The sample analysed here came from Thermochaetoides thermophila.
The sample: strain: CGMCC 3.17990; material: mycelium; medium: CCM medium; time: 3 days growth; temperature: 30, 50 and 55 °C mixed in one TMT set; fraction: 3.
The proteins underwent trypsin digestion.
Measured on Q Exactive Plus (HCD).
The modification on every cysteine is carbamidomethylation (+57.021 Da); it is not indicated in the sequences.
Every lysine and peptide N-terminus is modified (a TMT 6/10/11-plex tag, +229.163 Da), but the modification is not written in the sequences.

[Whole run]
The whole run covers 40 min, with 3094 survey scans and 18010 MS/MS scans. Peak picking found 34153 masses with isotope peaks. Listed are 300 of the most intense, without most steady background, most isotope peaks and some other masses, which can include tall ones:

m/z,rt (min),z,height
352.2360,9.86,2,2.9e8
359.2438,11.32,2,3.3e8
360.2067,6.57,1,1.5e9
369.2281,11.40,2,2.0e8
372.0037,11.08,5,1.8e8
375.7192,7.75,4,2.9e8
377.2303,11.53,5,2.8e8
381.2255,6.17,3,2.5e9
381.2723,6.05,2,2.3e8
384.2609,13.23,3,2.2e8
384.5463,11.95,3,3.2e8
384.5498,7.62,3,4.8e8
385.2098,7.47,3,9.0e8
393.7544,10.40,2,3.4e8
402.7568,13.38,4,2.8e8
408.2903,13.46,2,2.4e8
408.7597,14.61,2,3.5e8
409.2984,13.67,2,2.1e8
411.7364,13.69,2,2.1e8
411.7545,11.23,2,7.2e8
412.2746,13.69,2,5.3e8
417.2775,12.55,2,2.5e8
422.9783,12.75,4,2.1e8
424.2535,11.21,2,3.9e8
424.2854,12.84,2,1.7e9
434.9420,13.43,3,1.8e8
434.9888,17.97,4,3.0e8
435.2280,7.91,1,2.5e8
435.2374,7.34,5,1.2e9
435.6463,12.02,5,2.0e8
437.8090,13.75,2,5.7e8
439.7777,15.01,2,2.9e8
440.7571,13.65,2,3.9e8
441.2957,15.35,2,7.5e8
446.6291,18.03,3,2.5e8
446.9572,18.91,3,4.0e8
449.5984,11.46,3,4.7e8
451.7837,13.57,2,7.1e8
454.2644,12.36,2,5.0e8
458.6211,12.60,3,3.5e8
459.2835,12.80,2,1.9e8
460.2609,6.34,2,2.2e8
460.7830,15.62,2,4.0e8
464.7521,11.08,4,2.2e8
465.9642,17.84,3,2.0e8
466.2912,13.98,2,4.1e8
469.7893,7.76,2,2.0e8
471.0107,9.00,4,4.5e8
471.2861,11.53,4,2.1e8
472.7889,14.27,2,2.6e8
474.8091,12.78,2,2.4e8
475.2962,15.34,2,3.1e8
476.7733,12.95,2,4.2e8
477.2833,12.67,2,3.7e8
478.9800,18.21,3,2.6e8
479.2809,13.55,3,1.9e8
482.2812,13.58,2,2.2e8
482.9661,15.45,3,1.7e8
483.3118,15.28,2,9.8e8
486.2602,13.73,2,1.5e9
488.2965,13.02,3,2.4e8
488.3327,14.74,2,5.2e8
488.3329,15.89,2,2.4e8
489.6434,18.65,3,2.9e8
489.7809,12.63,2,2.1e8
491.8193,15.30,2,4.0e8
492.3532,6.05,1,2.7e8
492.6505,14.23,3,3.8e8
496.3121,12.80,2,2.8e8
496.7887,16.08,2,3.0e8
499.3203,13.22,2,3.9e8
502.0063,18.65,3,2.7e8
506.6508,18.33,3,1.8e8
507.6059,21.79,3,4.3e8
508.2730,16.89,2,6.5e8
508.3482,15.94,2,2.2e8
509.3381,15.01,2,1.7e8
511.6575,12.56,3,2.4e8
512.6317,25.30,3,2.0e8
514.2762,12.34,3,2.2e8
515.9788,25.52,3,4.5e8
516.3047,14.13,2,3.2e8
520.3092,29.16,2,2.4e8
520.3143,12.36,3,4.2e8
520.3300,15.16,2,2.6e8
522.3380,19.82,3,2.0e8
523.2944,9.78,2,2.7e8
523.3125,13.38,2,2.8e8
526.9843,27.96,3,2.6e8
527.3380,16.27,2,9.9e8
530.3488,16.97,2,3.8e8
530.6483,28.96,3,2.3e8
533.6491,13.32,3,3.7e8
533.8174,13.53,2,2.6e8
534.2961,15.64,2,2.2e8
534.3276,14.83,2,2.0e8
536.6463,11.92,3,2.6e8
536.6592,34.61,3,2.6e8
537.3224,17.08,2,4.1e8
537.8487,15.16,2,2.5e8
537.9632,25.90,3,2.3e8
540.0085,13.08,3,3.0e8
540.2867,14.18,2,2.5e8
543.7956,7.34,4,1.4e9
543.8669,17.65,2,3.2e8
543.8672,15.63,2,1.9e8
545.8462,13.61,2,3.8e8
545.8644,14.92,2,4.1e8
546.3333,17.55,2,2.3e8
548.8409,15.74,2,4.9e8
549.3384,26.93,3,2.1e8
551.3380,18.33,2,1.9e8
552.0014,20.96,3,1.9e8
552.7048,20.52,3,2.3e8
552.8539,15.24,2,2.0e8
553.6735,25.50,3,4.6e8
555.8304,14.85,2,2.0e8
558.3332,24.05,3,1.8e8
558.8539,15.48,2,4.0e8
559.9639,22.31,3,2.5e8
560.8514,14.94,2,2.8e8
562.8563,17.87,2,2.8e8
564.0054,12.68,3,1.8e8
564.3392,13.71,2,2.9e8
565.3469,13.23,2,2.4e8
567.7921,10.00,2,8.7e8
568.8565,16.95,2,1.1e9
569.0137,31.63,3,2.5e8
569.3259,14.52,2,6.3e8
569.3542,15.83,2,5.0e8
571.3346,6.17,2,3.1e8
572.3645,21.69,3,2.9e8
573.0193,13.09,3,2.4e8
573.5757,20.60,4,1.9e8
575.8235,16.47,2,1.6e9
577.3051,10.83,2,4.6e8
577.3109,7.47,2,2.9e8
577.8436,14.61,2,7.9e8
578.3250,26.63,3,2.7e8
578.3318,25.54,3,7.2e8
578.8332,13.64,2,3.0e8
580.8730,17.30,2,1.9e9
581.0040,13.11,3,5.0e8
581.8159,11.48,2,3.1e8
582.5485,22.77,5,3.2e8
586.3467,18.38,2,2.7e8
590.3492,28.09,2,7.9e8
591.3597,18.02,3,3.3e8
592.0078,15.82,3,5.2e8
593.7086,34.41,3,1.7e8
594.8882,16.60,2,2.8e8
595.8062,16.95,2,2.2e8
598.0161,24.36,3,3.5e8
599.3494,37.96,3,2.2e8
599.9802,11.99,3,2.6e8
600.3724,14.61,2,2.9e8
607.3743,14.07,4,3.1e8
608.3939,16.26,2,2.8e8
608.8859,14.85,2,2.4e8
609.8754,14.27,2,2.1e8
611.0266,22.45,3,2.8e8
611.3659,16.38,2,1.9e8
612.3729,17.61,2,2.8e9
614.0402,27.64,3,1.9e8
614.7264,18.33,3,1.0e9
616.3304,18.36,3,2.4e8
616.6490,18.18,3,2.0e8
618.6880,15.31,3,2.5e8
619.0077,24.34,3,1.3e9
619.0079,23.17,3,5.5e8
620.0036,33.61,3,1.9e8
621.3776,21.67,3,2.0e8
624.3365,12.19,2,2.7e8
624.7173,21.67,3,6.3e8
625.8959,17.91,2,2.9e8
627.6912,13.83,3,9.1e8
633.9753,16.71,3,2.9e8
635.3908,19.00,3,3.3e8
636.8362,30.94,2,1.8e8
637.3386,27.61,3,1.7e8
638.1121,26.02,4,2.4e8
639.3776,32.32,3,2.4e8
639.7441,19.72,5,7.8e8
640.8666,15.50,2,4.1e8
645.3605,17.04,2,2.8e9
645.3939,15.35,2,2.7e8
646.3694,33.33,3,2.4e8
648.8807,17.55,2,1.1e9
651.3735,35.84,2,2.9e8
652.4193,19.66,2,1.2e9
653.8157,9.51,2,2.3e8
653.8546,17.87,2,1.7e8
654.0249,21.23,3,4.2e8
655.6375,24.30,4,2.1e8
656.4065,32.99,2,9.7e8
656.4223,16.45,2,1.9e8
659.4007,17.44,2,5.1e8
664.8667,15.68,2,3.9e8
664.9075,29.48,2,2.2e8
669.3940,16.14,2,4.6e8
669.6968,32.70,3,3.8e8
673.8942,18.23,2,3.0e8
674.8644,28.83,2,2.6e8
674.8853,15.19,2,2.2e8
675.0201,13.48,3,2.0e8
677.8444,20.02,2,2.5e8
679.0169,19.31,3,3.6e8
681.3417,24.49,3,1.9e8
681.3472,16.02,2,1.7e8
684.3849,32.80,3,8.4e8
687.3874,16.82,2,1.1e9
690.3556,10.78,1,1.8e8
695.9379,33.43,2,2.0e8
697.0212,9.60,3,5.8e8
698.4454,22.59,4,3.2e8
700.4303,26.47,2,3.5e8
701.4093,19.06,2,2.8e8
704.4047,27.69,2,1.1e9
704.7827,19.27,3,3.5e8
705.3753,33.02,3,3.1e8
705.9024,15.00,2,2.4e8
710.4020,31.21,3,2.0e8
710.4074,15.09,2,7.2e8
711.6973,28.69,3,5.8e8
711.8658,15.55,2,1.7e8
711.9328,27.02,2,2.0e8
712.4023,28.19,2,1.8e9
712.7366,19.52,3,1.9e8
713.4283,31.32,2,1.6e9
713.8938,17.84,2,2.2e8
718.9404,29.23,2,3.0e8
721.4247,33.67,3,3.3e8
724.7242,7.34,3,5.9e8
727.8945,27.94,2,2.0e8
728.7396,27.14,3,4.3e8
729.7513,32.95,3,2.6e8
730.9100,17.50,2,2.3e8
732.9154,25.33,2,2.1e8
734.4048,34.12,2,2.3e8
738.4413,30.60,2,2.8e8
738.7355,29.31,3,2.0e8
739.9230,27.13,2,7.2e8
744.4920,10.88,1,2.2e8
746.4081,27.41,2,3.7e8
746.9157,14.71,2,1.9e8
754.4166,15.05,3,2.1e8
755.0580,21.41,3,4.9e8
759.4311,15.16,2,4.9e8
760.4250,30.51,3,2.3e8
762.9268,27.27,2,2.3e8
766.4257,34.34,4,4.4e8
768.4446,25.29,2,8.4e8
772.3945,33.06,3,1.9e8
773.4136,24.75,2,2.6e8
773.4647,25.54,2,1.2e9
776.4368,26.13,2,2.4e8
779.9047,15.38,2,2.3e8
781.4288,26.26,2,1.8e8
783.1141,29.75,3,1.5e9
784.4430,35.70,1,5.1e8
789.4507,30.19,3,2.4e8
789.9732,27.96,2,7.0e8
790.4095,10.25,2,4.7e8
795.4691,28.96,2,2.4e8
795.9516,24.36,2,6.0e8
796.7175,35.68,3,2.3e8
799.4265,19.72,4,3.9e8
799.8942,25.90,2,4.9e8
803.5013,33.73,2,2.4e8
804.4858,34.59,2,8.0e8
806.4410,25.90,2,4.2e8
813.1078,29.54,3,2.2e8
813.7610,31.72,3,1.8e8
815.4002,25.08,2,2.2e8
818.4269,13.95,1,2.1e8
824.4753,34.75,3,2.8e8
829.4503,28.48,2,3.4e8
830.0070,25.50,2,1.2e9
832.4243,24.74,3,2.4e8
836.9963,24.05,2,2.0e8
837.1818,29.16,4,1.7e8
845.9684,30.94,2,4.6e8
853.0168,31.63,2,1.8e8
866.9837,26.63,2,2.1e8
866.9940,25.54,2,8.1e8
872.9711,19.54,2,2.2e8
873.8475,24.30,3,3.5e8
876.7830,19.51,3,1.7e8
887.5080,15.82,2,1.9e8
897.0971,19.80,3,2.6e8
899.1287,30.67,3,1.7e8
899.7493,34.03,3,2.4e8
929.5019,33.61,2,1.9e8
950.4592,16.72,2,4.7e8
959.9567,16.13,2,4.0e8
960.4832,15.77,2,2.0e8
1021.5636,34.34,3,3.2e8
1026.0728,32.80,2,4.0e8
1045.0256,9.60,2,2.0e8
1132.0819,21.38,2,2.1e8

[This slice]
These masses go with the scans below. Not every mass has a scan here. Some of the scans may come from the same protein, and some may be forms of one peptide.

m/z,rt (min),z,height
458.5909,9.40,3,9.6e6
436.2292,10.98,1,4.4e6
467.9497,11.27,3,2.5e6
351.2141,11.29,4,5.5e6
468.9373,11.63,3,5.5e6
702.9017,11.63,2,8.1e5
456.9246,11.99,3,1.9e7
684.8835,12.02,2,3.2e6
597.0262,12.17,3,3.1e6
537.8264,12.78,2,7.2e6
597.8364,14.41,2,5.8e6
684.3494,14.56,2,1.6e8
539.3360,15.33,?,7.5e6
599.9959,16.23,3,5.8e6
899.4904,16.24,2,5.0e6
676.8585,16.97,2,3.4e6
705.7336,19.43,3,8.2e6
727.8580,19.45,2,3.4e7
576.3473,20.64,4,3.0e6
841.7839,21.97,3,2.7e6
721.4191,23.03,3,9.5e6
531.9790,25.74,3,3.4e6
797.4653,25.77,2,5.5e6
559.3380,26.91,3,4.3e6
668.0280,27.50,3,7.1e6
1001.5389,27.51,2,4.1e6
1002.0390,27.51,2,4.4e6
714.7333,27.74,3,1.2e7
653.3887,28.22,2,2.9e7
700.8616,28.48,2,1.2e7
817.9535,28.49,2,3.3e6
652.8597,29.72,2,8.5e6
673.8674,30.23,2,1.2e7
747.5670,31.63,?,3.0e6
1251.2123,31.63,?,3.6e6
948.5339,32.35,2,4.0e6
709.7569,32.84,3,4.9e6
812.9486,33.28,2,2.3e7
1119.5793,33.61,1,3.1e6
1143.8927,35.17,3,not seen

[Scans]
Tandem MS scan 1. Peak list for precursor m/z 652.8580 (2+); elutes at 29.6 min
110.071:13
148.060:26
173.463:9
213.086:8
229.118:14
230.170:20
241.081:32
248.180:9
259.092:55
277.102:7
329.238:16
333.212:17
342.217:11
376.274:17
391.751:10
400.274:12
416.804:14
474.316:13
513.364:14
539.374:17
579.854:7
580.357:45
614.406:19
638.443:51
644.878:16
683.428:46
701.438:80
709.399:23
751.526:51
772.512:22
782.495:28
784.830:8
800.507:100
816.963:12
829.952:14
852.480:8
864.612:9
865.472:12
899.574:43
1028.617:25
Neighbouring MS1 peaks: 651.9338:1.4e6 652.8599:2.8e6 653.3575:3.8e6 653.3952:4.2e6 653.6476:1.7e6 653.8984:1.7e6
Fragment assignments: 148.060 = y1 +E; 277.102 = y2 +E; 400.274 = b2 +GL; 513.364 = b3 +L; 614.406 = b4 +T; 701.438 = b5 +S; 800.507 = b6 +V; 899.574 = b7 +V; 1028.617 = b8 +E; 259.092 = y2-H2O; 683.428 = b5-H2O; 782.495 = b6-H2O; 772.512 = a6; 229.118 = VE internal; 230.170 = whole tag
Leading candidate: GLLTSVVEEE, 0.99

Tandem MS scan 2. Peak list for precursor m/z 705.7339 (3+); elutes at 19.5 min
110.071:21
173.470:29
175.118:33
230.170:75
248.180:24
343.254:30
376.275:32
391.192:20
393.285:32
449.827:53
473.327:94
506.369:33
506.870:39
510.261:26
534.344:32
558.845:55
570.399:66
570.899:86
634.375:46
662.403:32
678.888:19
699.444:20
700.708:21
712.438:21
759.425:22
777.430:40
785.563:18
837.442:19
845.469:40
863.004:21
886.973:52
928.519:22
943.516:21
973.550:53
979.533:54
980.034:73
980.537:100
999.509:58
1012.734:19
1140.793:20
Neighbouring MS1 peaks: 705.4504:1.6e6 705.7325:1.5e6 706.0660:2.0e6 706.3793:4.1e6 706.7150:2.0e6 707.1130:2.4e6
Fragment assignments: 175.118 = y1 +R; 391.192 = y3 +SE; 999.509 = y9; 678.888 = y10²⁺ +K; 837.442 = y13²⁺ +MGE; 886.973 = y14²⁺ +V; 343.254 = b1 +I; 759.425 = b5; 558.845 = b6²⁺ +K; 712.438 = b9²⁺ +PPI; 863.004 = b12²⁺ +TAE; 230.170 = whole tag
Leading candidate: IVMGEKPPITAESER, 0.99
Looks chimeric with: KVVIIQPVDQGTK (3+, m/z 704.78): 376.275 = y1; 534.344 = y3; 662.403 = y4; 777.430 = y5; 785.563 = b3; 973.550 = y7

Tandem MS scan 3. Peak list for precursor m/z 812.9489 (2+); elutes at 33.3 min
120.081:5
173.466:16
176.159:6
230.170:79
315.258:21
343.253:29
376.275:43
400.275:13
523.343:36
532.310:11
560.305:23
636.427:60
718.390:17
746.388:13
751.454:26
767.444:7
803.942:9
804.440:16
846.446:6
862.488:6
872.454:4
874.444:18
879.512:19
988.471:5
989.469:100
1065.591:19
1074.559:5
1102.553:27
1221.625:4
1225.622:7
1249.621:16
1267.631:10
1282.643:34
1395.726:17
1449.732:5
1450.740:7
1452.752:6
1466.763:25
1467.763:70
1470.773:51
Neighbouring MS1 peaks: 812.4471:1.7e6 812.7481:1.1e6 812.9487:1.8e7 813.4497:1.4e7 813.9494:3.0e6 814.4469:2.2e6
Fragment assignments: 376.275 = y1 +K; 523.343 = y2 +F; 636.427 = y3 +I; 751.454 = y4 +D; 879.512 = y5 +Q; 1065.591 = y6 +W; 1225.622 = y7 +C; 1282.643 = y8 +G; 343.253 = b1 +L; 400.275 = b2 +G; 560.305 = b3 +C; 746.388 = b4 +W; 874.444 = b5 +Q; 989.469 = b6 +D; 1102.553 = b7 +I; 1249.621 = b8 +F; 862.488 = y5-NH3; 315.258 = a1; 532.310 = a3; 718.390 = a4; 846.446 = a5; 1074.559 = a7; 1221.625 = a8; 803.942 = precursor-H2O²⁺; 804.440 = precursor-NH3²⁺; 120.081 = imm. F; 230.170 = whole tag
Leading candidate: LGCWQDIFK, 0.99

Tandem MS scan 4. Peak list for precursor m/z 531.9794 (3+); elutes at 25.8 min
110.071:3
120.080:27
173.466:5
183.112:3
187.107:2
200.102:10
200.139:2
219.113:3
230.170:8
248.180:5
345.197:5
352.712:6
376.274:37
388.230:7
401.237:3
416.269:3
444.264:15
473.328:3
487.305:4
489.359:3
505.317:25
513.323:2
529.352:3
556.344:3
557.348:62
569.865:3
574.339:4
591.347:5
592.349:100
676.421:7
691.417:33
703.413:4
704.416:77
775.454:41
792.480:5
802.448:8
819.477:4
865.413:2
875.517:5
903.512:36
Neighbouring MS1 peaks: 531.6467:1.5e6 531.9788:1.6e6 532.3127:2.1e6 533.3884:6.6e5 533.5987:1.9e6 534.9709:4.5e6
Fragment assignments: 376.274 = y1 +K; 505.317 = y2 +E; 592.349 = y3 +S; 691.417 = y4 +V; 819.477 = y5 +Q; 345.197 = b1 +D; 444.264 = b2 +V; 557.348 = b3 +L; 704.416 = b4 +F; 775.454 = b5 +A; 903.512 = b6 +Q; 487.305 = y2-H2O; 574.339 = y3-H2O; 802.448 = y5-NH3; 401.237 = y5-H2O²⁺; 416.269 = a2; 529.352 = a3; 676.421 = a4; 875.517 = a6; 187.107 = VS internal; 200.102 = AQ internal; 219.113 = FA internal; 120.080 = imm. F; 230.170 = whole tag
Leading candidate: DVLFAQVSEK, 0.99

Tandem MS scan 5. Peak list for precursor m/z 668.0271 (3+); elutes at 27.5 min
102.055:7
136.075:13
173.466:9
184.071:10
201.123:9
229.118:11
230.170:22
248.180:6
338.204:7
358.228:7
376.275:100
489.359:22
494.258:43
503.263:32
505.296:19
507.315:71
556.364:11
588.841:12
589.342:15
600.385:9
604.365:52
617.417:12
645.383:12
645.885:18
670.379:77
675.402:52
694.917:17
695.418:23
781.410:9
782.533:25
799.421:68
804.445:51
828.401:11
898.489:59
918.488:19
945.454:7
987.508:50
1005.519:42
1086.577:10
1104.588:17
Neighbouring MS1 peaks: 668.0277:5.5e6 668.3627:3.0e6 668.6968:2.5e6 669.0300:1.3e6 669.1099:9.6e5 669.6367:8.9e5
Fragment assignments: 376.275 = y1 +K; 507.315 = y2 +M; 670.379 = y3 +Y; 799.421 = y4 +E; 898.489 = y5 +V; 358.228 = b1 +Q; 505.296 = b2 +F; 604.365 = b3 +V; 675.402 = b4 +A; 804.445 = b5 +E; 918.488 = b6 +N; 1005.519 = b7 +S; 1104.588 = b8 +V; 781.410 = y4-H2O; 987.508 = b7-H2O; 1086.577 = b8-H2O; 201.123 = VE-CO internal; 229.118 = VE internal; 102.055 = imm. E; 136.075 = imm. Y; 230.170 = whole tag
Leading candidate: QFVAENSVVEYMK, 0.99

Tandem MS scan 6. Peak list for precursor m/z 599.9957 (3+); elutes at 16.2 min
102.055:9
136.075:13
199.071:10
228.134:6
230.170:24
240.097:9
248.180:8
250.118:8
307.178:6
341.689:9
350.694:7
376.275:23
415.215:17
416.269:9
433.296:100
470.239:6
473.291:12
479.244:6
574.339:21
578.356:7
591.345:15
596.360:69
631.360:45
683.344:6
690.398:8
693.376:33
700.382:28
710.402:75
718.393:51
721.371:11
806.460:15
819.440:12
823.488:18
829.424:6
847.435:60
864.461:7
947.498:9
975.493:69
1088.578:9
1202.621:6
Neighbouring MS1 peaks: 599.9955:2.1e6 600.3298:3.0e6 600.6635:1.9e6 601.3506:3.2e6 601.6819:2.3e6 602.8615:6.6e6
Fragment assignments: 376.275 = y1 +K; 433.296 = y2 +G; 596.360 = y3 +Y; 710.402 = y4 +N; 823.488 = y5 +L; 416.269 = b2 +SV; 473.291 = b3 +G; 574.339 = b4 +T; 631.360 = b5 +G; 718.393 = b6 +S; 847.435 = b7 +E; 975.493 = b8 +Q; 1088.578 = b9 +L; 1202.621 = b10 +N; 693.376 = y4-NH3; 806.460 = y5-NH3; 683.344 = y11-NH3²⁺; 700.382 = b6-H2O; 829.424 = b7-H2O; 690.398 = a6; 819.440 = a7; 947.498 = a8; 228.134 = LN internal; 102.055 = imm. E; 136.075 = imm. Y; 230.170 = whole tag
Leading candidate: SVGTGSEQLNYGK, 0.99

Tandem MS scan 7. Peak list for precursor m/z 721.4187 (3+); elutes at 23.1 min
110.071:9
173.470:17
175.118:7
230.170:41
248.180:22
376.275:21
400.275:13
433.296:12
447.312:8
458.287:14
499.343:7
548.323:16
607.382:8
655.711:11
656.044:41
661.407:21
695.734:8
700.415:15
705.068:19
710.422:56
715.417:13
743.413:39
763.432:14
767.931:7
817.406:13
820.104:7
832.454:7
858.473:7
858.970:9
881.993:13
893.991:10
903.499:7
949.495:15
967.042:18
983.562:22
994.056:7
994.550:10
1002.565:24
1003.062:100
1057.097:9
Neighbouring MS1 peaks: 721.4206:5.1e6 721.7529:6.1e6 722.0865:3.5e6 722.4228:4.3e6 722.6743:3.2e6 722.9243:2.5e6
Fragment assignments: 376.275 = y1 +K; 447.312 = y2 +A; 763.432 = y5 +GMQ; 949.495 = y7 +GE; 710.422 = y9²⁺ +LK; 767.931 = y10²⁺ +D; 832.454 = y11²⁺ +E; 881.993 = y12²⁺ +V; 400.275 = b2 +GI; 499.343 = b3 +V; 743.413 = b5 +ED; 607.382 = b7²⁺ +LK; 700.415 = b9²⁺ +GE; 858.473 = b12²⁺ +GMQ; 893.991 = b13²⁺ +A; 715.417 = precursor-H2O³⁺; 230.170 = whole tag; 858.970 = b12²⁺ isotope
Leading candidate: GIVEDLKGEGMQAK, 0.99

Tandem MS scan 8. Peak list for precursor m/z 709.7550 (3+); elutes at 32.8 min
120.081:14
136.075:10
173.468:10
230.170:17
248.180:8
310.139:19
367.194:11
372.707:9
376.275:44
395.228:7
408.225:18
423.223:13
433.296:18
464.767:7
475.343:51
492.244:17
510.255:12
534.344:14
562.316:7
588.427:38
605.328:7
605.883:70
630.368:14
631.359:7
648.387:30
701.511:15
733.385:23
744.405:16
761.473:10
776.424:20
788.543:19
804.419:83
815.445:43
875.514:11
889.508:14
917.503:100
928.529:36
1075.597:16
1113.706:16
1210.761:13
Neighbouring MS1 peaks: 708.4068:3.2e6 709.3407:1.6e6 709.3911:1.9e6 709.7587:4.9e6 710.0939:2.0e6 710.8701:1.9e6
Fragment assignments: 376.275 = y1 +K; 475.343 = y2 +V; 588.427 = y3 +I; 701.511 = y4 +L; 788.543 = y5 +S; 1113.706 = y8 +PDL; 1210.761 = y9 +P; 605.883 = y9²⁺; 562.316 = b3 +FAN; 733.385 = b5 +NG; 804.419 = b6 +A; 917.503 = b7 +L; 776.424 = a6; 889.508 = a7; 310.139 = PPD internal; 423.223 = LPPD internal; 510.255 = PPDLS internal; 120.081 = imm. F; 230.170 = whole tag
Leading candidate: FANNGALPPDLSLIVK, 0.99

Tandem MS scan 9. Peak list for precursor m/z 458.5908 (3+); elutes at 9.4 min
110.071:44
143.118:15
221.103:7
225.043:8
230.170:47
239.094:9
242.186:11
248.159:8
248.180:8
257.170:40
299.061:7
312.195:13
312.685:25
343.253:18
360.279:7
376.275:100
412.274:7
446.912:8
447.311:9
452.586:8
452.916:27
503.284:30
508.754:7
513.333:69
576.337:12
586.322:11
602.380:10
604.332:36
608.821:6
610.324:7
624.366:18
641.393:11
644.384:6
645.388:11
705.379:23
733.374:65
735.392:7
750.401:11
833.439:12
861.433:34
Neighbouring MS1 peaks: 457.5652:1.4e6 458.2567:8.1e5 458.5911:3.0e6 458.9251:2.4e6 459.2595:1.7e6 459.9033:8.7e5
Fragment assignments: 376.275 = y1 +K; 513.333 = y2 +H; 257.170 = y2²⁺; 641.393 = y3 +Q; 343.253 = b1 +L; 503.284 = b2 +C; 604.332 = b3 +T; 733.374 = b4 +E; 861.433 = b5 +Q; 624.366 = y3-NH3; 312.685 = y3-NH3²⁺; 586.322 = b3-H2O; 576.337 = a3; 705.379 = a4; 833.439 = a5; 452.586 = precursor-H2O³⁺; 452.916 = precursor-NH3³⁺; 110.071 = imm. H; 230.170 = whole tag
Leading candidate: LCTEQHK, 0.99

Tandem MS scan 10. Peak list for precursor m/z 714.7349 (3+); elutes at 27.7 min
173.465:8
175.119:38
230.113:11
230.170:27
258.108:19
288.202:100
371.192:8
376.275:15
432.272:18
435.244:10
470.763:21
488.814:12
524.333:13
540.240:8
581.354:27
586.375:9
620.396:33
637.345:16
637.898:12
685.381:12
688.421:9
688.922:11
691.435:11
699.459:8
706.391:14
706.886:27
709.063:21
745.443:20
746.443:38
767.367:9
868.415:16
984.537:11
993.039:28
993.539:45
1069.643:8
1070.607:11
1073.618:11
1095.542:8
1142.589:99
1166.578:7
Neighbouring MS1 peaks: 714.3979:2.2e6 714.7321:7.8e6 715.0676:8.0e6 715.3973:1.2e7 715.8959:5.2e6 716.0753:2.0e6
Fragment assignments: 175.119 = y1 +R; 540.240 = y4 +SYD; 767.367 = y6 +NI; 868.415 = y7 +T; 1095.542 = y9 +NL; 1166.578 = y10 +A; 432.272 = b3²⁺ +FKE; 488.814 = b4²⁺ +L; 524.333 = b5²⁺ +A; 581.354 = b6²⁺ +N; 637.898 = b7²⁺ +L; 688.421 = b8²⁺ +T; 745.443 = b9²⁺ +N; 984.537 = b13²⁺; 709.063 = precursor-NH3³⁺; 230.170 = whole tag; 688.922 = b8²⁺ isotope
Leading candidate: FKELANLTNISYDR, 0.99

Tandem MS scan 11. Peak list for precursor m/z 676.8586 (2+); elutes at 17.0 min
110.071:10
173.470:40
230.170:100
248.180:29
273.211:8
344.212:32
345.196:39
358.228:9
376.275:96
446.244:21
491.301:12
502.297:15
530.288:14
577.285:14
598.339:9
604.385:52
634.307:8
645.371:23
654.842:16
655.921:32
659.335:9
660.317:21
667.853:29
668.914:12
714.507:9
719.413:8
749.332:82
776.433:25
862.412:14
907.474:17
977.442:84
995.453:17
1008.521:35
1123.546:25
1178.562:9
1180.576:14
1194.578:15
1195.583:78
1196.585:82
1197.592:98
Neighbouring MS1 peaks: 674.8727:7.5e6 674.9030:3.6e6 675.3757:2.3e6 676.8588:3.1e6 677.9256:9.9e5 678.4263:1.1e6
Fragment assignments: 376.275 = y1 +K; 491.301 = y2 +D; 604.385 = y3 +L; 719.413 = y4 +D; 776.433 = y5 +G; 907.474 = y6 +M; 1008.521 = y7 +T; 345.196 = b1 +D; 446.244 = b2 +T; 577.285 = b3 +M; 634.307 = b4 +G; 749.332 = b5 +D; 862.412 = b6 +L; 977.442 = b7 +D; 667.853 = precursor-H2O²⁺; 230.170 = whole tag
Leading candidate: DTMGDLDK, 0.99

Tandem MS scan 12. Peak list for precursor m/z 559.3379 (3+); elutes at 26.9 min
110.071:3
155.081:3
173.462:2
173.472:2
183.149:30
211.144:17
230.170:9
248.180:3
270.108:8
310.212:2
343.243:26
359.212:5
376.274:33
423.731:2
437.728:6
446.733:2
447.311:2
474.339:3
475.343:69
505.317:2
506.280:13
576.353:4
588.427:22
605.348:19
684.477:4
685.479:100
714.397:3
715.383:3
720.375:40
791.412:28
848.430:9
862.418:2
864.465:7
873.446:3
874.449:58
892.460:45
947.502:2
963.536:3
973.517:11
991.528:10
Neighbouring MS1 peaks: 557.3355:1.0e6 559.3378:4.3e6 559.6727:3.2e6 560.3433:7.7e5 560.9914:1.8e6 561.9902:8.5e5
Fragment assignments: 376.274 = y1 +K; 475.343 = y2 +V; 588.427 = y3 +I; 685.479 = y4 +P; 343.243 = y4²⁺; 359.212 = b1 +E; 506.280 = b2 +F; 605.348 = b3 +V; 720.375 = b4 +D; 791.412 = b5 +A; 892.460 = b6 +T; 991.528 = b7 +V; 874.449 = b6-H2O; 973.517 = b7-H2O; 864.465 = a6; 963.536 = a7; 183.149 = PI-CO internal; 211.144 = PI internal; 310.212 = VPI internal; 230.170 = whole tag
Leading candidate: EFVDATVPIVK, 0.99

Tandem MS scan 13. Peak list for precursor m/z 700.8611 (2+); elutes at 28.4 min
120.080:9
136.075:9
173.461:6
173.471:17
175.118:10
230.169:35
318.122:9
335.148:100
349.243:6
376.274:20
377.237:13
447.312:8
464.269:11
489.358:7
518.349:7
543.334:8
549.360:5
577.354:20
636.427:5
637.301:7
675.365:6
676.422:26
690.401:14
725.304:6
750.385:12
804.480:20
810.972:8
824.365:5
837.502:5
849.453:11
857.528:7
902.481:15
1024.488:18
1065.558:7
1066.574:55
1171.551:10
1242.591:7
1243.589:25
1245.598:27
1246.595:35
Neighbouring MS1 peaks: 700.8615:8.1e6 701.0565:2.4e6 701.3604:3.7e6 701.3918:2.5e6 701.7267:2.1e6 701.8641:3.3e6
Fragment assignments: 175.118 = y1 +R; 335.148 = y2 +C; 725.304 = y5 +QFD; 824.365 = y6 +V; 1024.488 = y8 +SL; 377.237 = b1 +F; 464.269 = b2 +S; 577.354 = b3 +L; 676.422 = b4 +V; 804.480 = b5 +Q; 1066.574 = b7 +FD; 318.122 = y2-NH3; 349.243 = a1; 549.360 = a3; 120.080 = imm. F; 230.169 = whole tag
Leading candidate: FSLVQFDCR, 0.99

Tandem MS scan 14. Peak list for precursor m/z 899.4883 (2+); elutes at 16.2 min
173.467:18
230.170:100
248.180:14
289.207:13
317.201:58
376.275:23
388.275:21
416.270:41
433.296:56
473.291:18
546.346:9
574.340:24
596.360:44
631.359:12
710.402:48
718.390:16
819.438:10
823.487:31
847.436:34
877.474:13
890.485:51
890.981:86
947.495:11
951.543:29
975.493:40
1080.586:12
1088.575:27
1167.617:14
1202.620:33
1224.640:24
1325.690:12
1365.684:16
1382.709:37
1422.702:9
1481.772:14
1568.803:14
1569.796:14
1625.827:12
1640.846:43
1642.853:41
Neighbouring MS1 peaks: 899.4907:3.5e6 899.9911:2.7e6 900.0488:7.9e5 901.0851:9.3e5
Same neutral mass as scan 6, in a different charge state and at about the same time. The peaks in common include that scan's b8, b9, b10, y1, y2, y3, y4 and y5.
Fragment assignments: 376.275 = y1 +K; 433.296 = y2 +G; 596.360 = y3 +Y; 710.402 = y4 +N; 823.487 = y5 +L; 951.543 = y6 +Q; 1080.586 = y7 +E; 1167.617 = y8 +S; 1224.640 = y9 +G; 1325.690 = y10 +T; 1382.709 = y11 +G; 1481.772 = y12 +V; 317.201 = b1 +S; 416.270 = b2 +V; 473.291 = b3 +G; 574.340 = b4 +T; 631.359 = b5 +G; 718.390 = b6 +S; 847.436 = b7 +E; 975.493 = b8 +Q; 1088.575 = b9 +L; 1202.620 = b10 +N; 1365.684 = b11 +Y; 1422.702 = b12 +G; 289.207 = a1; 388.275 = a2; 546.346 = a4; 819.438 = a7; 947.495 = a8; 890.485 = precursor-H2O²⁺; 890.981 = precursor-NH3²⁺; 230.170 = whole tag
Leading candidate: SVGTGSEQLNYGK, 0.99

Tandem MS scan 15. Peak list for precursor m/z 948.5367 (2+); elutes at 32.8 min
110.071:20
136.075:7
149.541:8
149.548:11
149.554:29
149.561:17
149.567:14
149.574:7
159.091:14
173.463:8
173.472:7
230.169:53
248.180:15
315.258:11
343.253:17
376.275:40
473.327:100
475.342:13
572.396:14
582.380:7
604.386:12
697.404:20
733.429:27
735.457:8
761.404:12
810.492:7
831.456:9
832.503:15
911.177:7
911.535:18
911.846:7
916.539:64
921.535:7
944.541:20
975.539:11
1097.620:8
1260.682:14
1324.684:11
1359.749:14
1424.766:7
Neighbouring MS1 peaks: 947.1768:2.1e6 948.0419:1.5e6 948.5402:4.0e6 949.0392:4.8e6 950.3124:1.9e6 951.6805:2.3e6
Fragment assignments: 376.275 = y1 +K; 473.327 = y2 +P; 572.396 = y3 +V; 735.457 = y4 +Y; 921.535 = y5 +W; 343.253 = b1 +L; 761.404 = b5; 975.539 = b7 +LT; 1324.684 = b9 +WY; 582.380 = b4-CH4SO; 697.404 = b5-CH4SO; 810.492 = b6-CH4SO; 911.535 = b7-CH4SO; 1097.620 = b8-CH4SO; 1260.682 = b9-CH4SO; 1359.749 = b10-CH4SO; 315.258 = a1; 916.539 = precursor-CH4SO²⁺; 136.075 = imm. Y; 159.091 = imm. W; 230.169 = whole tag
Leading candidate: LM[Oxidation]GVDLTWYVPK, 0.99

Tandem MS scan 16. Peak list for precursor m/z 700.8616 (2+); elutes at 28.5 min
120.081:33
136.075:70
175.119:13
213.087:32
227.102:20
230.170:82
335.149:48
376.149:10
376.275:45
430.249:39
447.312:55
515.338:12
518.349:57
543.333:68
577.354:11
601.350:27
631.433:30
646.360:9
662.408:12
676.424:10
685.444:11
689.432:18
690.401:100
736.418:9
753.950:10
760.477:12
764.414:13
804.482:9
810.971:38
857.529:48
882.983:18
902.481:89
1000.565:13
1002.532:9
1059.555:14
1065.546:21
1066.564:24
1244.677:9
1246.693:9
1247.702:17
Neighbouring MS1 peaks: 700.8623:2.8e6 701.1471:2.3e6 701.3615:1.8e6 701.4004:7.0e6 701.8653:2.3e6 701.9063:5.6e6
The same precursor as scan 13 and at about the same time. Recurring here: that scan's b3, b4, b5, y1 and y2.
Fragment assignments: 175.119 = y1 +R; 335.149 = y2 +C; 577.354 = b3 +FSL; 676.424 = b4 +V; 804.482 = b5 +Q; 120.081 = imm. F; 230.170 = whole tag
Leading candidate: FSLVQFDCR, 0.90

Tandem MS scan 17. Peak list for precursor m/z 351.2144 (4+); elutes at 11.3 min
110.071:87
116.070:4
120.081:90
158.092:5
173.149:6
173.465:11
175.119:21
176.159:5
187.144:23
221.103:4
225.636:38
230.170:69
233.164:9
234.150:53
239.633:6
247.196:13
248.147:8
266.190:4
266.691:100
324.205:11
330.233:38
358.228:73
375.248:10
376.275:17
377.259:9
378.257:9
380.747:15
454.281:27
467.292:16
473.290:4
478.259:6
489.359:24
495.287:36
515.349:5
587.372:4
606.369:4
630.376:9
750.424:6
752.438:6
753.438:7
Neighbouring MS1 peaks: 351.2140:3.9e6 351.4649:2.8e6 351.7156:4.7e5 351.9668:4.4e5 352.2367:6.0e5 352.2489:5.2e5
Fragment assignments: 175.119 = y1 +R; 266.691 = y2²⁺ +K; 324.205 = y3²⁺ +D; 380.747 = y4²⁺ +L; 454.281 = y5²⁺ +F; 358.228 = b1 +Q; 495.287 = b2 +H; 248.147 = b2²⁺; 158.092 = y1-NH3; 515.349 = y2-NH3; 630.376 = y3-NH3; 478.259 = b2-NH3; 239.633 = b2-NH3²⁺; 330.233 = a1; 467.292 = a2; 473.290 = DK internal; 110.071 = imm. H; 120.081 = imm. F; 230.170 = whole tag
Leading candidate: QHFLDKR, 0.99

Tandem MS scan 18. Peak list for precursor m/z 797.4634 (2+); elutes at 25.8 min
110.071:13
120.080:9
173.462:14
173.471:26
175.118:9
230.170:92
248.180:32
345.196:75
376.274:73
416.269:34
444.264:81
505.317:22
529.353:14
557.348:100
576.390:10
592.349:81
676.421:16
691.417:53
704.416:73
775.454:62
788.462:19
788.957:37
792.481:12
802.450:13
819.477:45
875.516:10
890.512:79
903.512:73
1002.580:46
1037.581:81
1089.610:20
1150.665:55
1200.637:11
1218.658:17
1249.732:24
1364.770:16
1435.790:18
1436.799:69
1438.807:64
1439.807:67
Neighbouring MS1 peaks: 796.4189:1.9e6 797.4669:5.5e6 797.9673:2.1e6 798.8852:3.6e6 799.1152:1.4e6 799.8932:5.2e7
The same neutral mass as scan 4, at another charge and at about the same time. The peaks in common include scan 4's b4, b5, b6, y1, y2, y3, y4 and y5.
Fragment assignments: 376.274 = y1 +K; 505.317 = y2 +E; 592.349 = y3 +S; 691.417 = y4 +V; 819.477 = y5 +Q; 890.512 = y6 +A; 1037.581 = y7 +F; 1150.665 = y8 +L; 1249.732 = y9 +V; 345.196 = b1 +D; 444.264 = b2 +V; 557.348 = b3 +L; 704.416 = b4 +F; 775.454 = b5 +A; 903.512 = b6 +Q; 1002.580 = b7 +V; 1089.610 = b8 +S; 1218.658 = b9 +E; 802.450 = y5-NH3; 1200.637 = b9-H2O; 416.269 = a2; 529.353 = a3; 676.421 = a4; 875.516 = a6; 788.462 = precursor-H2O²⁺; 788.957 = precursor-NH3²⁺; 120.080 = imm. F; 230.170 = whole tag
Leading candidate: DVLFAQVSEK, 0.99

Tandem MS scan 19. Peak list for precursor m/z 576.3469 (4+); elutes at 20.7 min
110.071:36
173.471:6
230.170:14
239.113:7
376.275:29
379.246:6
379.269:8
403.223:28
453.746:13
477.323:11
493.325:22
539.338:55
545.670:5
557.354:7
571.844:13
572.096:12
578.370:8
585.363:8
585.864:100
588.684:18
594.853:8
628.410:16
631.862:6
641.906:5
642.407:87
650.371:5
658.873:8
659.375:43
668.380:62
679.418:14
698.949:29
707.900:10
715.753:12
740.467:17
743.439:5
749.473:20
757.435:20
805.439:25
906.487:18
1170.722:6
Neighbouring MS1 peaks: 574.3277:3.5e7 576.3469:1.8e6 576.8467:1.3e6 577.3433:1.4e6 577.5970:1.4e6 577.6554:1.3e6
Fragment assignments: 376.275 = y1 +K; 539.338 = y2 +Y; 668.380 = y3 +E; 805.439 = y4 +H; 403.223 = y4²⁺; 906.487 = y5 +T; 453.746 = y5²⁺; 659.375 = y10²⁺; 379.269 = b3²⁺ +KAV; 493.325 = b5²⁺ +ID; 557.354 = b7²⁺ +AG; 1170.722 = b8 +G; 585.864 = b8²⁺; 642.407 = b9²⁺ +I; 698.949 = b10²⁺ +I; 749.473 = b11²⁺ +T; 545.670 = b12³⁺ +H; 588.684 = b13³⁺ +E; 650.371 = y3-H2O; 740.467 = b11-H2O²⁺; 571.844 = precursor-H2O⁴⁺; 572.096 = precursor-NH3⁴⁺; 239.113 = TH internal; 110.071 = imm. H; 230.170 = whole tag
Leading candidate: KAVIDAGGIITHEYK, 0.99

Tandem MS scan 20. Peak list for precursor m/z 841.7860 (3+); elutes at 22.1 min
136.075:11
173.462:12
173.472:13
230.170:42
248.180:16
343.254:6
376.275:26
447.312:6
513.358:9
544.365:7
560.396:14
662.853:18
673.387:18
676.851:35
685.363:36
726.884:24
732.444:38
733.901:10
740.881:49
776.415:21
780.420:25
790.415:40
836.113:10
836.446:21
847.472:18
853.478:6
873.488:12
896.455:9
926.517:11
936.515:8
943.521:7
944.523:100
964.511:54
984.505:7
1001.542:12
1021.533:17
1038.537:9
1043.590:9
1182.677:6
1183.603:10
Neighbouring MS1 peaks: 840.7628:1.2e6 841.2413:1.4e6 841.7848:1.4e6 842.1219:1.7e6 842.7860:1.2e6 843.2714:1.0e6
Fragment assignments: no assignments
Leading candidate: unassigned

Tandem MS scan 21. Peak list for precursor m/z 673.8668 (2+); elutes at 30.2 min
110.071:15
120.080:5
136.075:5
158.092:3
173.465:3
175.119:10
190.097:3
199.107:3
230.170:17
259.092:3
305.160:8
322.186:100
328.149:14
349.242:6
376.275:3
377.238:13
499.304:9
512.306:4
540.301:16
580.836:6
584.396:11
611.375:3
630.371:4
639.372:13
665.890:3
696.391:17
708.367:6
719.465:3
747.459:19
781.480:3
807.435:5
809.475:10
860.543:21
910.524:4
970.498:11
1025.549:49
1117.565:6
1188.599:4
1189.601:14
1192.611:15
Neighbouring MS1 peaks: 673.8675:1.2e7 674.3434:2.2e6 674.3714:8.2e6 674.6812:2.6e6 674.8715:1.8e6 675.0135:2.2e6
Fragment assignments: 175.119 = y1 +R; 322.186 = y2 +F; 708.367 = y6; 807.435 = y7 +V; 970.498 = y8 +Y; 377.238 = b1 +F; 540.301 = b2 +Y; 639.372 = b3 +V; 696.391 = b4 +G; 809.475 = b5 +I; 910.524 = b6 +T; 1025.549 = b7 +D; 158.092 = y1-NH3; 305.160 = y2-NH3; 349.242 = a1; 512.306 = a2; 611.375 = a3; 781.480 = a5; 120.080 = imm. F; 136.075 = imm. Y; 230.170 = whole tag
Leading candidate: FYVGITDFR, 0.99

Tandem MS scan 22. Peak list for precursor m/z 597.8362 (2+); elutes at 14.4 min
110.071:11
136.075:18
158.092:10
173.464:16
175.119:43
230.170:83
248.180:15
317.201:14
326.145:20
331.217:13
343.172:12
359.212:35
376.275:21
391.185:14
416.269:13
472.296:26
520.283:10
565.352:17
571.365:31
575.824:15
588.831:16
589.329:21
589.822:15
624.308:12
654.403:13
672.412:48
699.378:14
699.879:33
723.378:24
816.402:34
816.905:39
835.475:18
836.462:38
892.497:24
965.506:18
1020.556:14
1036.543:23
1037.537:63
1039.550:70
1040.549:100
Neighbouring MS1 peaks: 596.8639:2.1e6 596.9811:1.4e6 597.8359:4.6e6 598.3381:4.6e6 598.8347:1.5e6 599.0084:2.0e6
Fragment assignments: 175.119 = y1 +R; 624.308 = y5; 723.378 = y6 +V; 836.462 = y7 +I; 359.212 = b1 +E; 472.296 = b2 +I; 571.365 = b3 +V; 672.412 = b4 +T; 835.475 = b5 +Y; 892.497 = b6 +G; 1020.556 = b7 +Q; 158.092 = y1-NH3; 343.172 = y3-NH3; 654.403 = b4-H2O; 331.217 = a1; 588.831 = precursor-H2O²⁺; 589.329 = precursor-NH3²⁺; 136.075 = imm. Y; 230.170 = whole tag
Leading candidate: EIVTYGQR, 0.99

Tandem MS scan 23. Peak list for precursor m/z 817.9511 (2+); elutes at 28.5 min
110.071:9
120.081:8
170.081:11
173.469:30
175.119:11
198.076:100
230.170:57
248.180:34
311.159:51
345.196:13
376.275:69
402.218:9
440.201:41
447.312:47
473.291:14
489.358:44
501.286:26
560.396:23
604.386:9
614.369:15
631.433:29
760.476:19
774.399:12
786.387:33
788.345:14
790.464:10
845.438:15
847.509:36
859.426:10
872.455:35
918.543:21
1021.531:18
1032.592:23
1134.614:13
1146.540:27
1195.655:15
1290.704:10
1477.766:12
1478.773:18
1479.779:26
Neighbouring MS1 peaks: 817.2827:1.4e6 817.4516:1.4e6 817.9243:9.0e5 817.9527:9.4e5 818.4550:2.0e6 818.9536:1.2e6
Fragment assignments: 376.275 = y1 +K; 489.358 = y2 +L; 604.386 = y3 +D; 790.464 = y4 +W; 1021.531 = y6 +CA; 1134.614 = y7 +I; 1290.704 = y9 +GV; 345.196 = b1 +D; 402.218 = b2 +G; 501.286 = b3 +V; 614.369 = b4 +I; 774.399 = b5 +C; 845.438 = b6 +A; 1146.540 = b8 +WD; 473.291 = a3; 230.170 = whole tag
Leading candidate: DGVICAWDLK, 0.99

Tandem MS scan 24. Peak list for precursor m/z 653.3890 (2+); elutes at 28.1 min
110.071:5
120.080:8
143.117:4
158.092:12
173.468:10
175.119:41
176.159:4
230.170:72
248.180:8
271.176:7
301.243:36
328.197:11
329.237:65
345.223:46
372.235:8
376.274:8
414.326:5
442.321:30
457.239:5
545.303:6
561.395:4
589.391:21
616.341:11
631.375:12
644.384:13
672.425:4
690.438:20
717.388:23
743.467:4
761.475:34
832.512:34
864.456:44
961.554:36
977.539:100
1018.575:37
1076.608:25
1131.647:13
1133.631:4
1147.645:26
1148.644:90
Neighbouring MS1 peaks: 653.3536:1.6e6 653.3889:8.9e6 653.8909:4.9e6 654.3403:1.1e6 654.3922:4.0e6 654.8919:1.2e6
Fragment assignments: 175.119 = y1 +R; 345.223 = y3 +GL; 545.303 = y5 +AE; 616.341 = y6 +A; 717.388 = y7 +T; 864.456 = y8 +F; 977.539 = y9 +L; 329.237 = b1 +V; 442.321 = b2 +L; 589.391 = b3 +F; 690.438 = b4 +T; 761.475 = b5 +A; 832.512 = b6 +A; 961.554 = b7 +E; 1018.575 = b8 +G; 158.092 = y1-NH3; 271.176 = y2-NH3; 328.197 = y3-NH3; 457.239 = y4-NH3; 672.425 = b4-H2O; 743.467 = b5-H2O; 301.243 = a1; 414.326 = a2; 561.395 = a3; 644.384 = precursor-H2O²⁺; 120.080 = imm. F; 230.170 = whole tag
Leading candidate: VLFTAAEGLR, 0.99

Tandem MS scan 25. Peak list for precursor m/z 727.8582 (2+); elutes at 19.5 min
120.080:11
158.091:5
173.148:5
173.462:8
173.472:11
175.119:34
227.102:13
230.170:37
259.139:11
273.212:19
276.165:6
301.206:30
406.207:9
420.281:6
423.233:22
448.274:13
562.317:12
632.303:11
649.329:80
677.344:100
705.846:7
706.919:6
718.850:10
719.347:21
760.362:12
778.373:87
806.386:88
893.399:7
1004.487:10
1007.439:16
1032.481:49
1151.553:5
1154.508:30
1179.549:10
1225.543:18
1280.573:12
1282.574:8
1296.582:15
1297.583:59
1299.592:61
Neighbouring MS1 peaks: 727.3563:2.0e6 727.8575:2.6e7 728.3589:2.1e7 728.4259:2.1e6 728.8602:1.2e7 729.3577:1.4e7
Fragment assignments: 175.119 = y1 +R; 276.165 = y2 +T; 423.233 = y3 +F; 649.329 = y5 +PE; 778.373 = y6 +E; 893.399 = y7 +D; 1007.439 = y8 +N; 1154.508 = y9 +F; 301.206 = b1 +A; 448.274 = b2 +F; 562.317 = b3 +N; 677.344 = b4 +D; 806.386 = b5 +E; 1032.481 = b7 +PE; 1179.549 = b8 +F; 158.091 = y1-NH3; 259.139 = y2-NH3; 406.207 = y3-NH3; 632.303 = y5-NH3; 760.362 = y6-H2O; 273.212 = a1; 420.281 = a2; 1004.487 = a7; 1151.553 = a8; 718.850 = precursor-H2O²⁺; 719.347 = precursor-NH3²⁺; 227.102 = EP internal; 120.080 = imm. F; 230.170 = whole tag
Leading candidate: AFNDEPEFTR, 0.99

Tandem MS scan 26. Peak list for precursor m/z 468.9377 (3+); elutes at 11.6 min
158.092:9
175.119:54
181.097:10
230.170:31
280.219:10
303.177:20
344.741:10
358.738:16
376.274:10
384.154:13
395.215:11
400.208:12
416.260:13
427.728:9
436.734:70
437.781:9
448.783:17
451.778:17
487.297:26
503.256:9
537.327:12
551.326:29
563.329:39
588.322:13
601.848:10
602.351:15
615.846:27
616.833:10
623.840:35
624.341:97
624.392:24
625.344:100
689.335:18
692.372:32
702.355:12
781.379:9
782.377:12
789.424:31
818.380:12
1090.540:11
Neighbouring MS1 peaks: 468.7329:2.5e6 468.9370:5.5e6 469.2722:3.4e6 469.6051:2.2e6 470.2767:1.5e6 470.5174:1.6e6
Fragment assignments: 175.119 = y1 +R; 503.256 = y4 +AQE; 689.335 = y5 +W; 818.380 = y6 +E; 358.738 = b2²⁺ +KE; 451.778 = b3²⁺ +W; 487.297 = b4²⁺ +A; 551.326 = b5²⁺ +Q; 615.846 = b6²⁺ +E; 158.092 = y1-NH3; 230.170 = whole tag
Leading candidate: KEWAQER, 0.99

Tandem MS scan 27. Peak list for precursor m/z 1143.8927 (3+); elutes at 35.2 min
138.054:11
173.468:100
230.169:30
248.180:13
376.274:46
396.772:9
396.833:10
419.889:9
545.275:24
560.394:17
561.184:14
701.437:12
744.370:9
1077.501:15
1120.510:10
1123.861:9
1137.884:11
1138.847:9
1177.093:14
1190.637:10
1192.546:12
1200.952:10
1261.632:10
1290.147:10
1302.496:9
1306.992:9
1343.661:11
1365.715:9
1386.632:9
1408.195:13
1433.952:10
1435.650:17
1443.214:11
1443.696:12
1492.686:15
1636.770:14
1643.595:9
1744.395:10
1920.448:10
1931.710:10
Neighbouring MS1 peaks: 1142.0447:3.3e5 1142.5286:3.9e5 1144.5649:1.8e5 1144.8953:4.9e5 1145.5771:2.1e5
Fragment assignments: 376.274 = y1 +K; 560.394 = y3 +LA; 1190.637 = y9; 1177.093 = y18²⁺; 1343.661 = y21²⁺ +FAD; 1443.214 = y23²⁺ +AQ; 545.275 = b3 +AED; 744.370 = b5 +AQ; 1077.501 = b8 +FAD; 1120.510 = b17²⁺; 1435.650 = b23²⁺; 1137.884 = precursor-H2O³⁺; 230.169 = whole tag
Leading candidate: AEDAQFADVFEEMLREEGISEEDLAK, 0.60; or other, 0.40

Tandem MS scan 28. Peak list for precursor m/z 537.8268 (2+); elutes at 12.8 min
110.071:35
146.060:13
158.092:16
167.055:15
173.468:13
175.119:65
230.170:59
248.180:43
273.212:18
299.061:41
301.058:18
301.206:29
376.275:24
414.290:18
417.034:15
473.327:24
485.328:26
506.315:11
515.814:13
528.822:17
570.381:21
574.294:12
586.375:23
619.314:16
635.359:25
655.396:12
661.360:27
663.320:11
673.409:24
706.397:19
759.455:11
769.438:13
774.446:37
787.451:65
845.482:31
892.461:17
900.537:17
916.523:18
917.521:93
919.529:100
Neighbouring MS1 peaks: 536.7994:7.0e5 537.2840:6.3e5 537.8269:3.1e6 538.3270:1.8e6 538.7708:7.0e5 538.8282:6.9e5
Fragment assignments: 175.119 = y1 +R; 661.360 = y6; 774.446 = y7 +I; 301.206 = b1 +A; 414.290 = b2 +I; 485.328 = b3 +A; 586.375 = b4 +T; 673.409 = b5 +S; 787.451 = b6 +N; 900.537 = b7 +L; 158.092 = y1-NH3; 655.396 = b5-H2O; 769.438 = b6-H2O; 273.212 = a1; 759.455 = a6; 528.822 = precursor-H2O²⁺; 230.170 = whole tag
Leading candidate: AIATSNLR, 0.99

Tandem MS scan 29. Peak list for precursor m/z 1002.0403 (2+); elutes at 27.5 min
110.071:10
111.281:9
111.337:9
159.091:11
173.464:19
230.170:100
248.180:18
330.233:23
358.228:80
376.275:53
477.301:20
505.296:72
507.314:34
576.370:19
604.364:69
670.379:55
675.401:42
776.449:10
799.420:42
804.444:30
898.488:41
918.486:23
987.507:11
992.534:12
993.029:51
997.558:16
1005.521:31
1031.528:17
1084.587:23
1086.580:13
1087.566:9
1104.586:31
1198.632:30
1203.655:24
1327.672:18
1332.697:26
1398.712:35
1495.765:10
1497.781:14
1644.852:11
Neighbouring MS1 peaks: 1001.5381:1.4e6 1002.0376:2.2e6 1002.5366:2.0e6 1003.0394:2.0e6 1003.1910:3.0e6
Fragment assignments: 376.275 = y1 +K; 507.314 = y2 +M; 670.379 = y3 +Y; 799.420 = y4 +E; 898.488 = y5 +V; 997.558 = y6 +V; 1084.587 = y7 +S; 1198.632 = y8 +N; 1327.672 = y9 +E; 1398.712 = y10 +A; 1497.781 = y11 +V; 1644.852 = y12 +F; 358.228 = b1 +Q; 505.296 = b2 +F; 604.364 = b3 +V; 675.401 = b4 +A; 804.444 = b5 +E; 918.486 = b6 +N; 1005.521 = b7 +S; 1104.586 = b8 +V; 1203.655 = b9 +V; 1332.697 = b10 +E; 1495.765 = b11 +Y; 987.507 = b7-H2O; 1086.580 = b8-H2O; 1087.566 = b8-NH3; 330.233 = a1; 477.301 = a2; 576.370 = a3; 776.449 = a5; 992.534 = precursor-H2O²⁺; 993.029 = precursor-NH3²⁺; 230.170 = whole tag
Leading candidate: QFVAENSVVEYMK at M+1, 0.99

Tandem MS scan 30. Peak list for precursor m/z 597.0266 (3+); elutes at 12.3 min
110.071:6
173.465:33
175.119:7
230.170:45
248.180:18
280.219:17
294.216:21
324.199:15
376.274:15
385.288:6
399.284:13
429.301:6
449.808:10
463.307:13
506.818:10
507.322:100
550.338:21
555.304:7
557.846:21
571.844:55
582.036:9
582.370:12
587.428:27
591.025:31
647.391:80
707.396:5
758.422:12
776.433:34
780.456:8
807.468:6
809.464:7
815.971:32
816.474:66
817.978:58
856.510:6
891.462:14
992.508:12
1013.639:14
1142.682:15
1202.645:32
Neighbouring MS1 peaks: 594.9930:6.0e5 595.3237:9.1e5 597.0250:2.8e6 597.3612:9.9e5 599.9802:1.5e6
Fragment assignments: 376.274 = y1 +K; 463.307 = y2 +S; 550.338 = y3 +S; 647.391 = y4 +P; 324.199 = y4²⁺; 776.433 = y5 +E; 891.462 = y6 +D; 992.508 = y7 +T; 1202.645 = y9 +PL; 587.428 = b1 +K; 294.216 = b1²⁺; 399.284 = b3²⁺ +PL; 449.808 = b4²⁺ +T; 1013.639 = b5 +D; 507.322 = b5²⁺; 1142.682 = b6 +E; 571.844 = b6²⁺; 707.396 = b9²⁺ +PSS; 758.422 = y5-H2O; 591.025 = precursor-H2O³⁺; 230.170 = whole tag
Leading candidate: KPLTDEPSSK, 0.99

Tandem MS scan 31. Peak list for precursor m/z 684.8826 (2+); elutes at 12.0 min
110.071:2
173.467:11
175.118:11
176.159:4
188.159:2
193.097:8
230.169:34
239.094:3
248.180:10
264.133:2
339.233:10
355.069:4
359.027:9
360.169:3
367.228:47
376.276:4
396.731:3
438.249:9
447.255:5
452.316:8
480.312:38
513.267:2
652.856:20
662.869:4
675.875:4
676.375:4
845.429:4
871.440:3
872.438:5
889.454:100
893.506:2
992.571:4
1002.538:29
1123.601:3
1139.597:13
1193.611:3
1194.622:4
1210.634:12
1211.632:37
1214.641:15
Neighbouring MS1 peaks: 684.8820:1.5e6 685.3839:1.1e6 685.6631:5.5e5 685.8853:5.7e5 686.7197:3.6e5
Fragment assignments: 175.118 = y1 +R; 889.454 = y8; 1002.538 = y9 +I; 367.228 = b1 +H; 480.312 = b2 +I; 396.731 = b5²⁺ +PTN; 893.506 = b6 +T; 447.255 = b6²⁺; 992.571 = b7 +V; 1123.601 = b8 +M; 360.169 = y3-NH3; 871.440 = y8-H2O; 438.249 = b6-H2O²⁺; 339.233 = a1; 452.316 = a2; 675.875 = precursor-H2O²⁺; 676.375 = precursor-NH3²⁺; 513.267 = PTNTV internal; 110.071 = imm. H; 230.169 = whole tag
Leading candidate: HIPTNTVMAR, 0.99

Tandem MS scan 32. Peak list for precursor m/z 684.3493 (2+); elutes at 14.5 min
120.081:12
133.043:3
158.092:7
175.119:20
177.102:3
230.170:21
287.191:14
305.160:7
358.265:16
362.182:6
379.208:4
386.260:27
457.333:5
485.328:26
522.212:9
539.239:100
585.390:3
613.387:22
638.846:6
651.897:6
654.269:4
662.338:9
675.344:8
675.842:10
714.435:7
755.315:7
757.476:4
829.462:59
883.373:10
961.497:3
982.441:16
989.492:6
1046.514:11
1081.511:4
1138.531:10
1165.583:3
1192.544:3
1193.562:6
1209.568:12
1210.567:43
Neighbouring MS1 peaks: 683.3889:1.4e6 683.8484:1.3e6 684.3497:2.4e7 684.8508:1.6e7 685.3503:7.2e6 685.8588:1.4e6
Fragment assignments: 175.119 = y1 +R; 379.208 = y3 +GF; 539.239 = y4 +C; 654.269 = y5 +D; 755.315 = y6 +T; 883.373 = y7 +Q; 982.441 = y8 +V; 1081.511 = y9 +V; 287.191 = b1 +G; 386.260 = b2 +V; 485.328 = b3 +V; 613.387 = b4 +Q; 714.435 = b5 +T; 829.462 = b6 +D; 989.492 = b7 +C; 1046.514 = b8 +G; 158.092 = y1-NH3; 305.160 = y2-NH3; 362.182 = y3-NH3; 522.212 = y4-NH3; 358.265 = a2; 457.333 = a3; 585.390 = a4; 961.497 = a7; 675.344 = precursor-H2O²⁺; 675.842 = precursor-NH3²⁺; 120.081 = imm. F; 133.043 = imm. C(cam); 230.170 = whole tag
Leading candidate: GVVQTDCGFR, 0.99

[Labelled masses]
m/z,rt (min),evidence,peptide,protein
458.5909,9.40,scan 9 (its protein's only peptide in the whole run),LCTEQHK,Ubiquitin-like 1-activating enzyme E1A (G0S685) (rests on one peptide)
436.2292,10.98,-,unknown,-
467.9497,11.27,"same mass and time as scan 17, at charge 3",QHFLDKR,chitin synthase (G0S3N8)
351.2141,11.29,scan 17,QHFLDKR,chitin synthase (G0S3N8)
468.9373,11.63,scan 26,KEWAQER,Long-chain-alcohol oxidase (G0S2U9)
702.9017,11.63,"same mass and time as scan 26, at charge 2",KEWAQER,Long-chain-alcohol oxidase (G0S2U9)
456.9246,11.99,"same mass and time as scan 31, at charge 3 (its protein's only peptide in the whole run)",HIPTNTVMAR,MAP kinase kinase-like protein (G0SDA6) (rests on one peptide)
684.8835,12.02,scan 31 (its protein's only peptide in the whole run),HIPTNTVMAR,MAP kinase kinase-like protein (G0SDA6) (rests on one peptide)
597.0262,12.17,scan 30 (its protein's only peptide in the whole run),KPLTDEPSSK,Putative Ap-1-like transcription factor (G0SA83) (rests on one peptide)
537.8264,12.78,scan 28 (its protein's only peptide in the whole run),AIATSNLR,Putative pre-mRNA splicing factor (G0SFL3) (rests on one peptide)
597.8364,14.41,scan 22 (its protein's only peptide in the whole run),EIVTYGQR,Non-structural maintenance of chromosomes element 1 homolog (G0S8A9) (rests on one peptide)
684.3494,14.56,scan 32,GVVQTDCGFR,Trehalose synthase-like protein (G0S338)
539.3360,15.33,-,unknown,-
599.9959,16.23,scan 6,SVGTGSEQLNYGK,chitin synthase (G0S3N8)
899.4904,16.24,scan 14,SVGTGSEQLNYGK,chitin synthase (G0S3N8)
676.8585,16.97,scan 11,DTMGDLDK,WD40 repeat-containing protein (G0RXX8)
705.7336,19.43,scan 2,IVMGEKPPITAESER,AP complex subunit beta (G0S4A6)
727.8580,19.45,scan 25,AFNDEPEFTR,Cullin-1 (G0S3W8)
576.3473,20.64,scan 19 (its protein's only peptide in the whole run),KAVIDAGGIITHEYK,Endopeptidase inhibitor-like protein (G0RY13) (rests on one peptide)
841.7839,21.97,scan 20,unknown,-
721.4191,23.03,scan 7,GIVEDLKGEGMQAK,Long-chain-alcohol oxidase (G0S2U9)
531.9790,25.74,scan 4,DVLFAQVSEK,Cullin-1 (G0S3W8)
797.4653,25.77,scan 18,DVLFAQVSEK,Cullin-1 (G0S3W8)
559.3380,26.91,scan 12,EFVDATVPIVK,AP complex subunit beta (G0S4A6)
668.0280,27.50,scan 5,QFVAENSVVEYMK,Cullin-1 (G0S3W8)
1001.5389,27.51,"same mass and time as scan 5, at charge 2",QFVAENSVVEYMK,Cullin-1 (G0S3W8)
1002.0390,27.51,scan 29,QFVAENSVVEYMK at M+1,Cullin-1 (G0S3W8)
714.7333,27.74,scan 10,FKELANLTNISYDR,"Probable methionine--tRNA ligase, mitochondrial (G0SFC0)"
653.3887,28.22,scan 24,VLFTAAEGLR,"Probable methionine--tRNA ligase, mitochondrial (G0SFC0)"
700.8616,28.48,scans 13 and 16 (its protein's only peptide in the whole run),FSLVQFDCR,WD40 repeat-containing protein (G0RXW4) (rests on one peptide)
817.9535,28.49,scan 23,DGVICAWDLK,WD40 repeat-containing protein (G0RXX8)
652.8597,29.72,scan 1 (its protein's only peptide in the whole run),GLLTSVVEEE,Putative 60S ribosomal protein (G0SD68) (rests on one peptide)
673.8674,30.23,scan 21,FYVGITDFR,chitin synthase (G0S3N8)
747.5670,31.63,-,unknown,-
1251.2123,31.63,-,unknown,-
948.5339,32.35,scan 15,LM[Oxidation]GVDLTWYVPK,Trehalose synthase-like protein (G0S338)
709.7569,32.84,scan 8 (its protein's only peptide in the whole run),FANNGALPPDLSLIVK,quinol--cytochrome-c reductase (G0SES2) (rests on one peptide)
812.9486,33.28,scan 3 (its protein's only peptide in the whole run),LGCWQDIFK,FAD-binding domain-containing protein (G0S5K6) (rests on one peptide)
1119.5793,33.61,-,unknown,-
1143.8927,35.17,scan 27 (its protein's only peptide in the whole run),AEDAQFADVFEEMLREEGISEEDLAK (uncertain),"J domain-containing protein (G0SD81), if the peptide is right (rests on one peptide)"

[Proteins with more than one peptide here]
- Scans 2 and 12: 2 peptides of AP complex subunit beta (CTHT_0039490, G0S4A6, Chaetomium thermophilum). These scans cover residues 158-168 and 579-593 of its 749 residues.
- Scans 4, 5, 18, 25 and 29: 3 peptides of Cullin-1 (CTHT_0039150, G0S3W8, Chaetomium thermophilum). These scans cover residues 164-173, 243-255 and 378-387 of its 765 residues.
- Scans 6, 14, 17 and 21: 3 peptides of chitin synthase (CTHT_0030060, G0S3N8, Chaetomium thermophilum). These scans cover residues 428-434, 1017-1025 and 1144-1156 of its 1789 residues.
- Scans 7 and 26: 2 peptides of Long-chain-alcohol oxidase (CTHT_0018560, G0S2U9, Chaetomium thermophilum). These scans cover residues 331-337 and 730-743 of its 786 residues.
- Scans 10 and 24: 2 peptides of Probable methionine--tRNA ligase, mitochondrial (CTHT_0061510, G0SFC0, Chaetomium thermophilum). These scans cover residues 68-81 and 459-468 of its 556 residues.
- Scans 11 and 23: 2 peptides of WD40 repeat-containing protein (CTHT_0004660, G0RXX8, Chaetomium thermophilum). These scans cover residues 45-54 and 294-301 of its 948 residues.
- Scans 15 and 32: 2 peptides of Trehalose synthase-like protein (CTHT_0019540, G0S338, Chaetomium thermophilum). These scans cover residues 499-508 and 568-579 of its 1039 residues.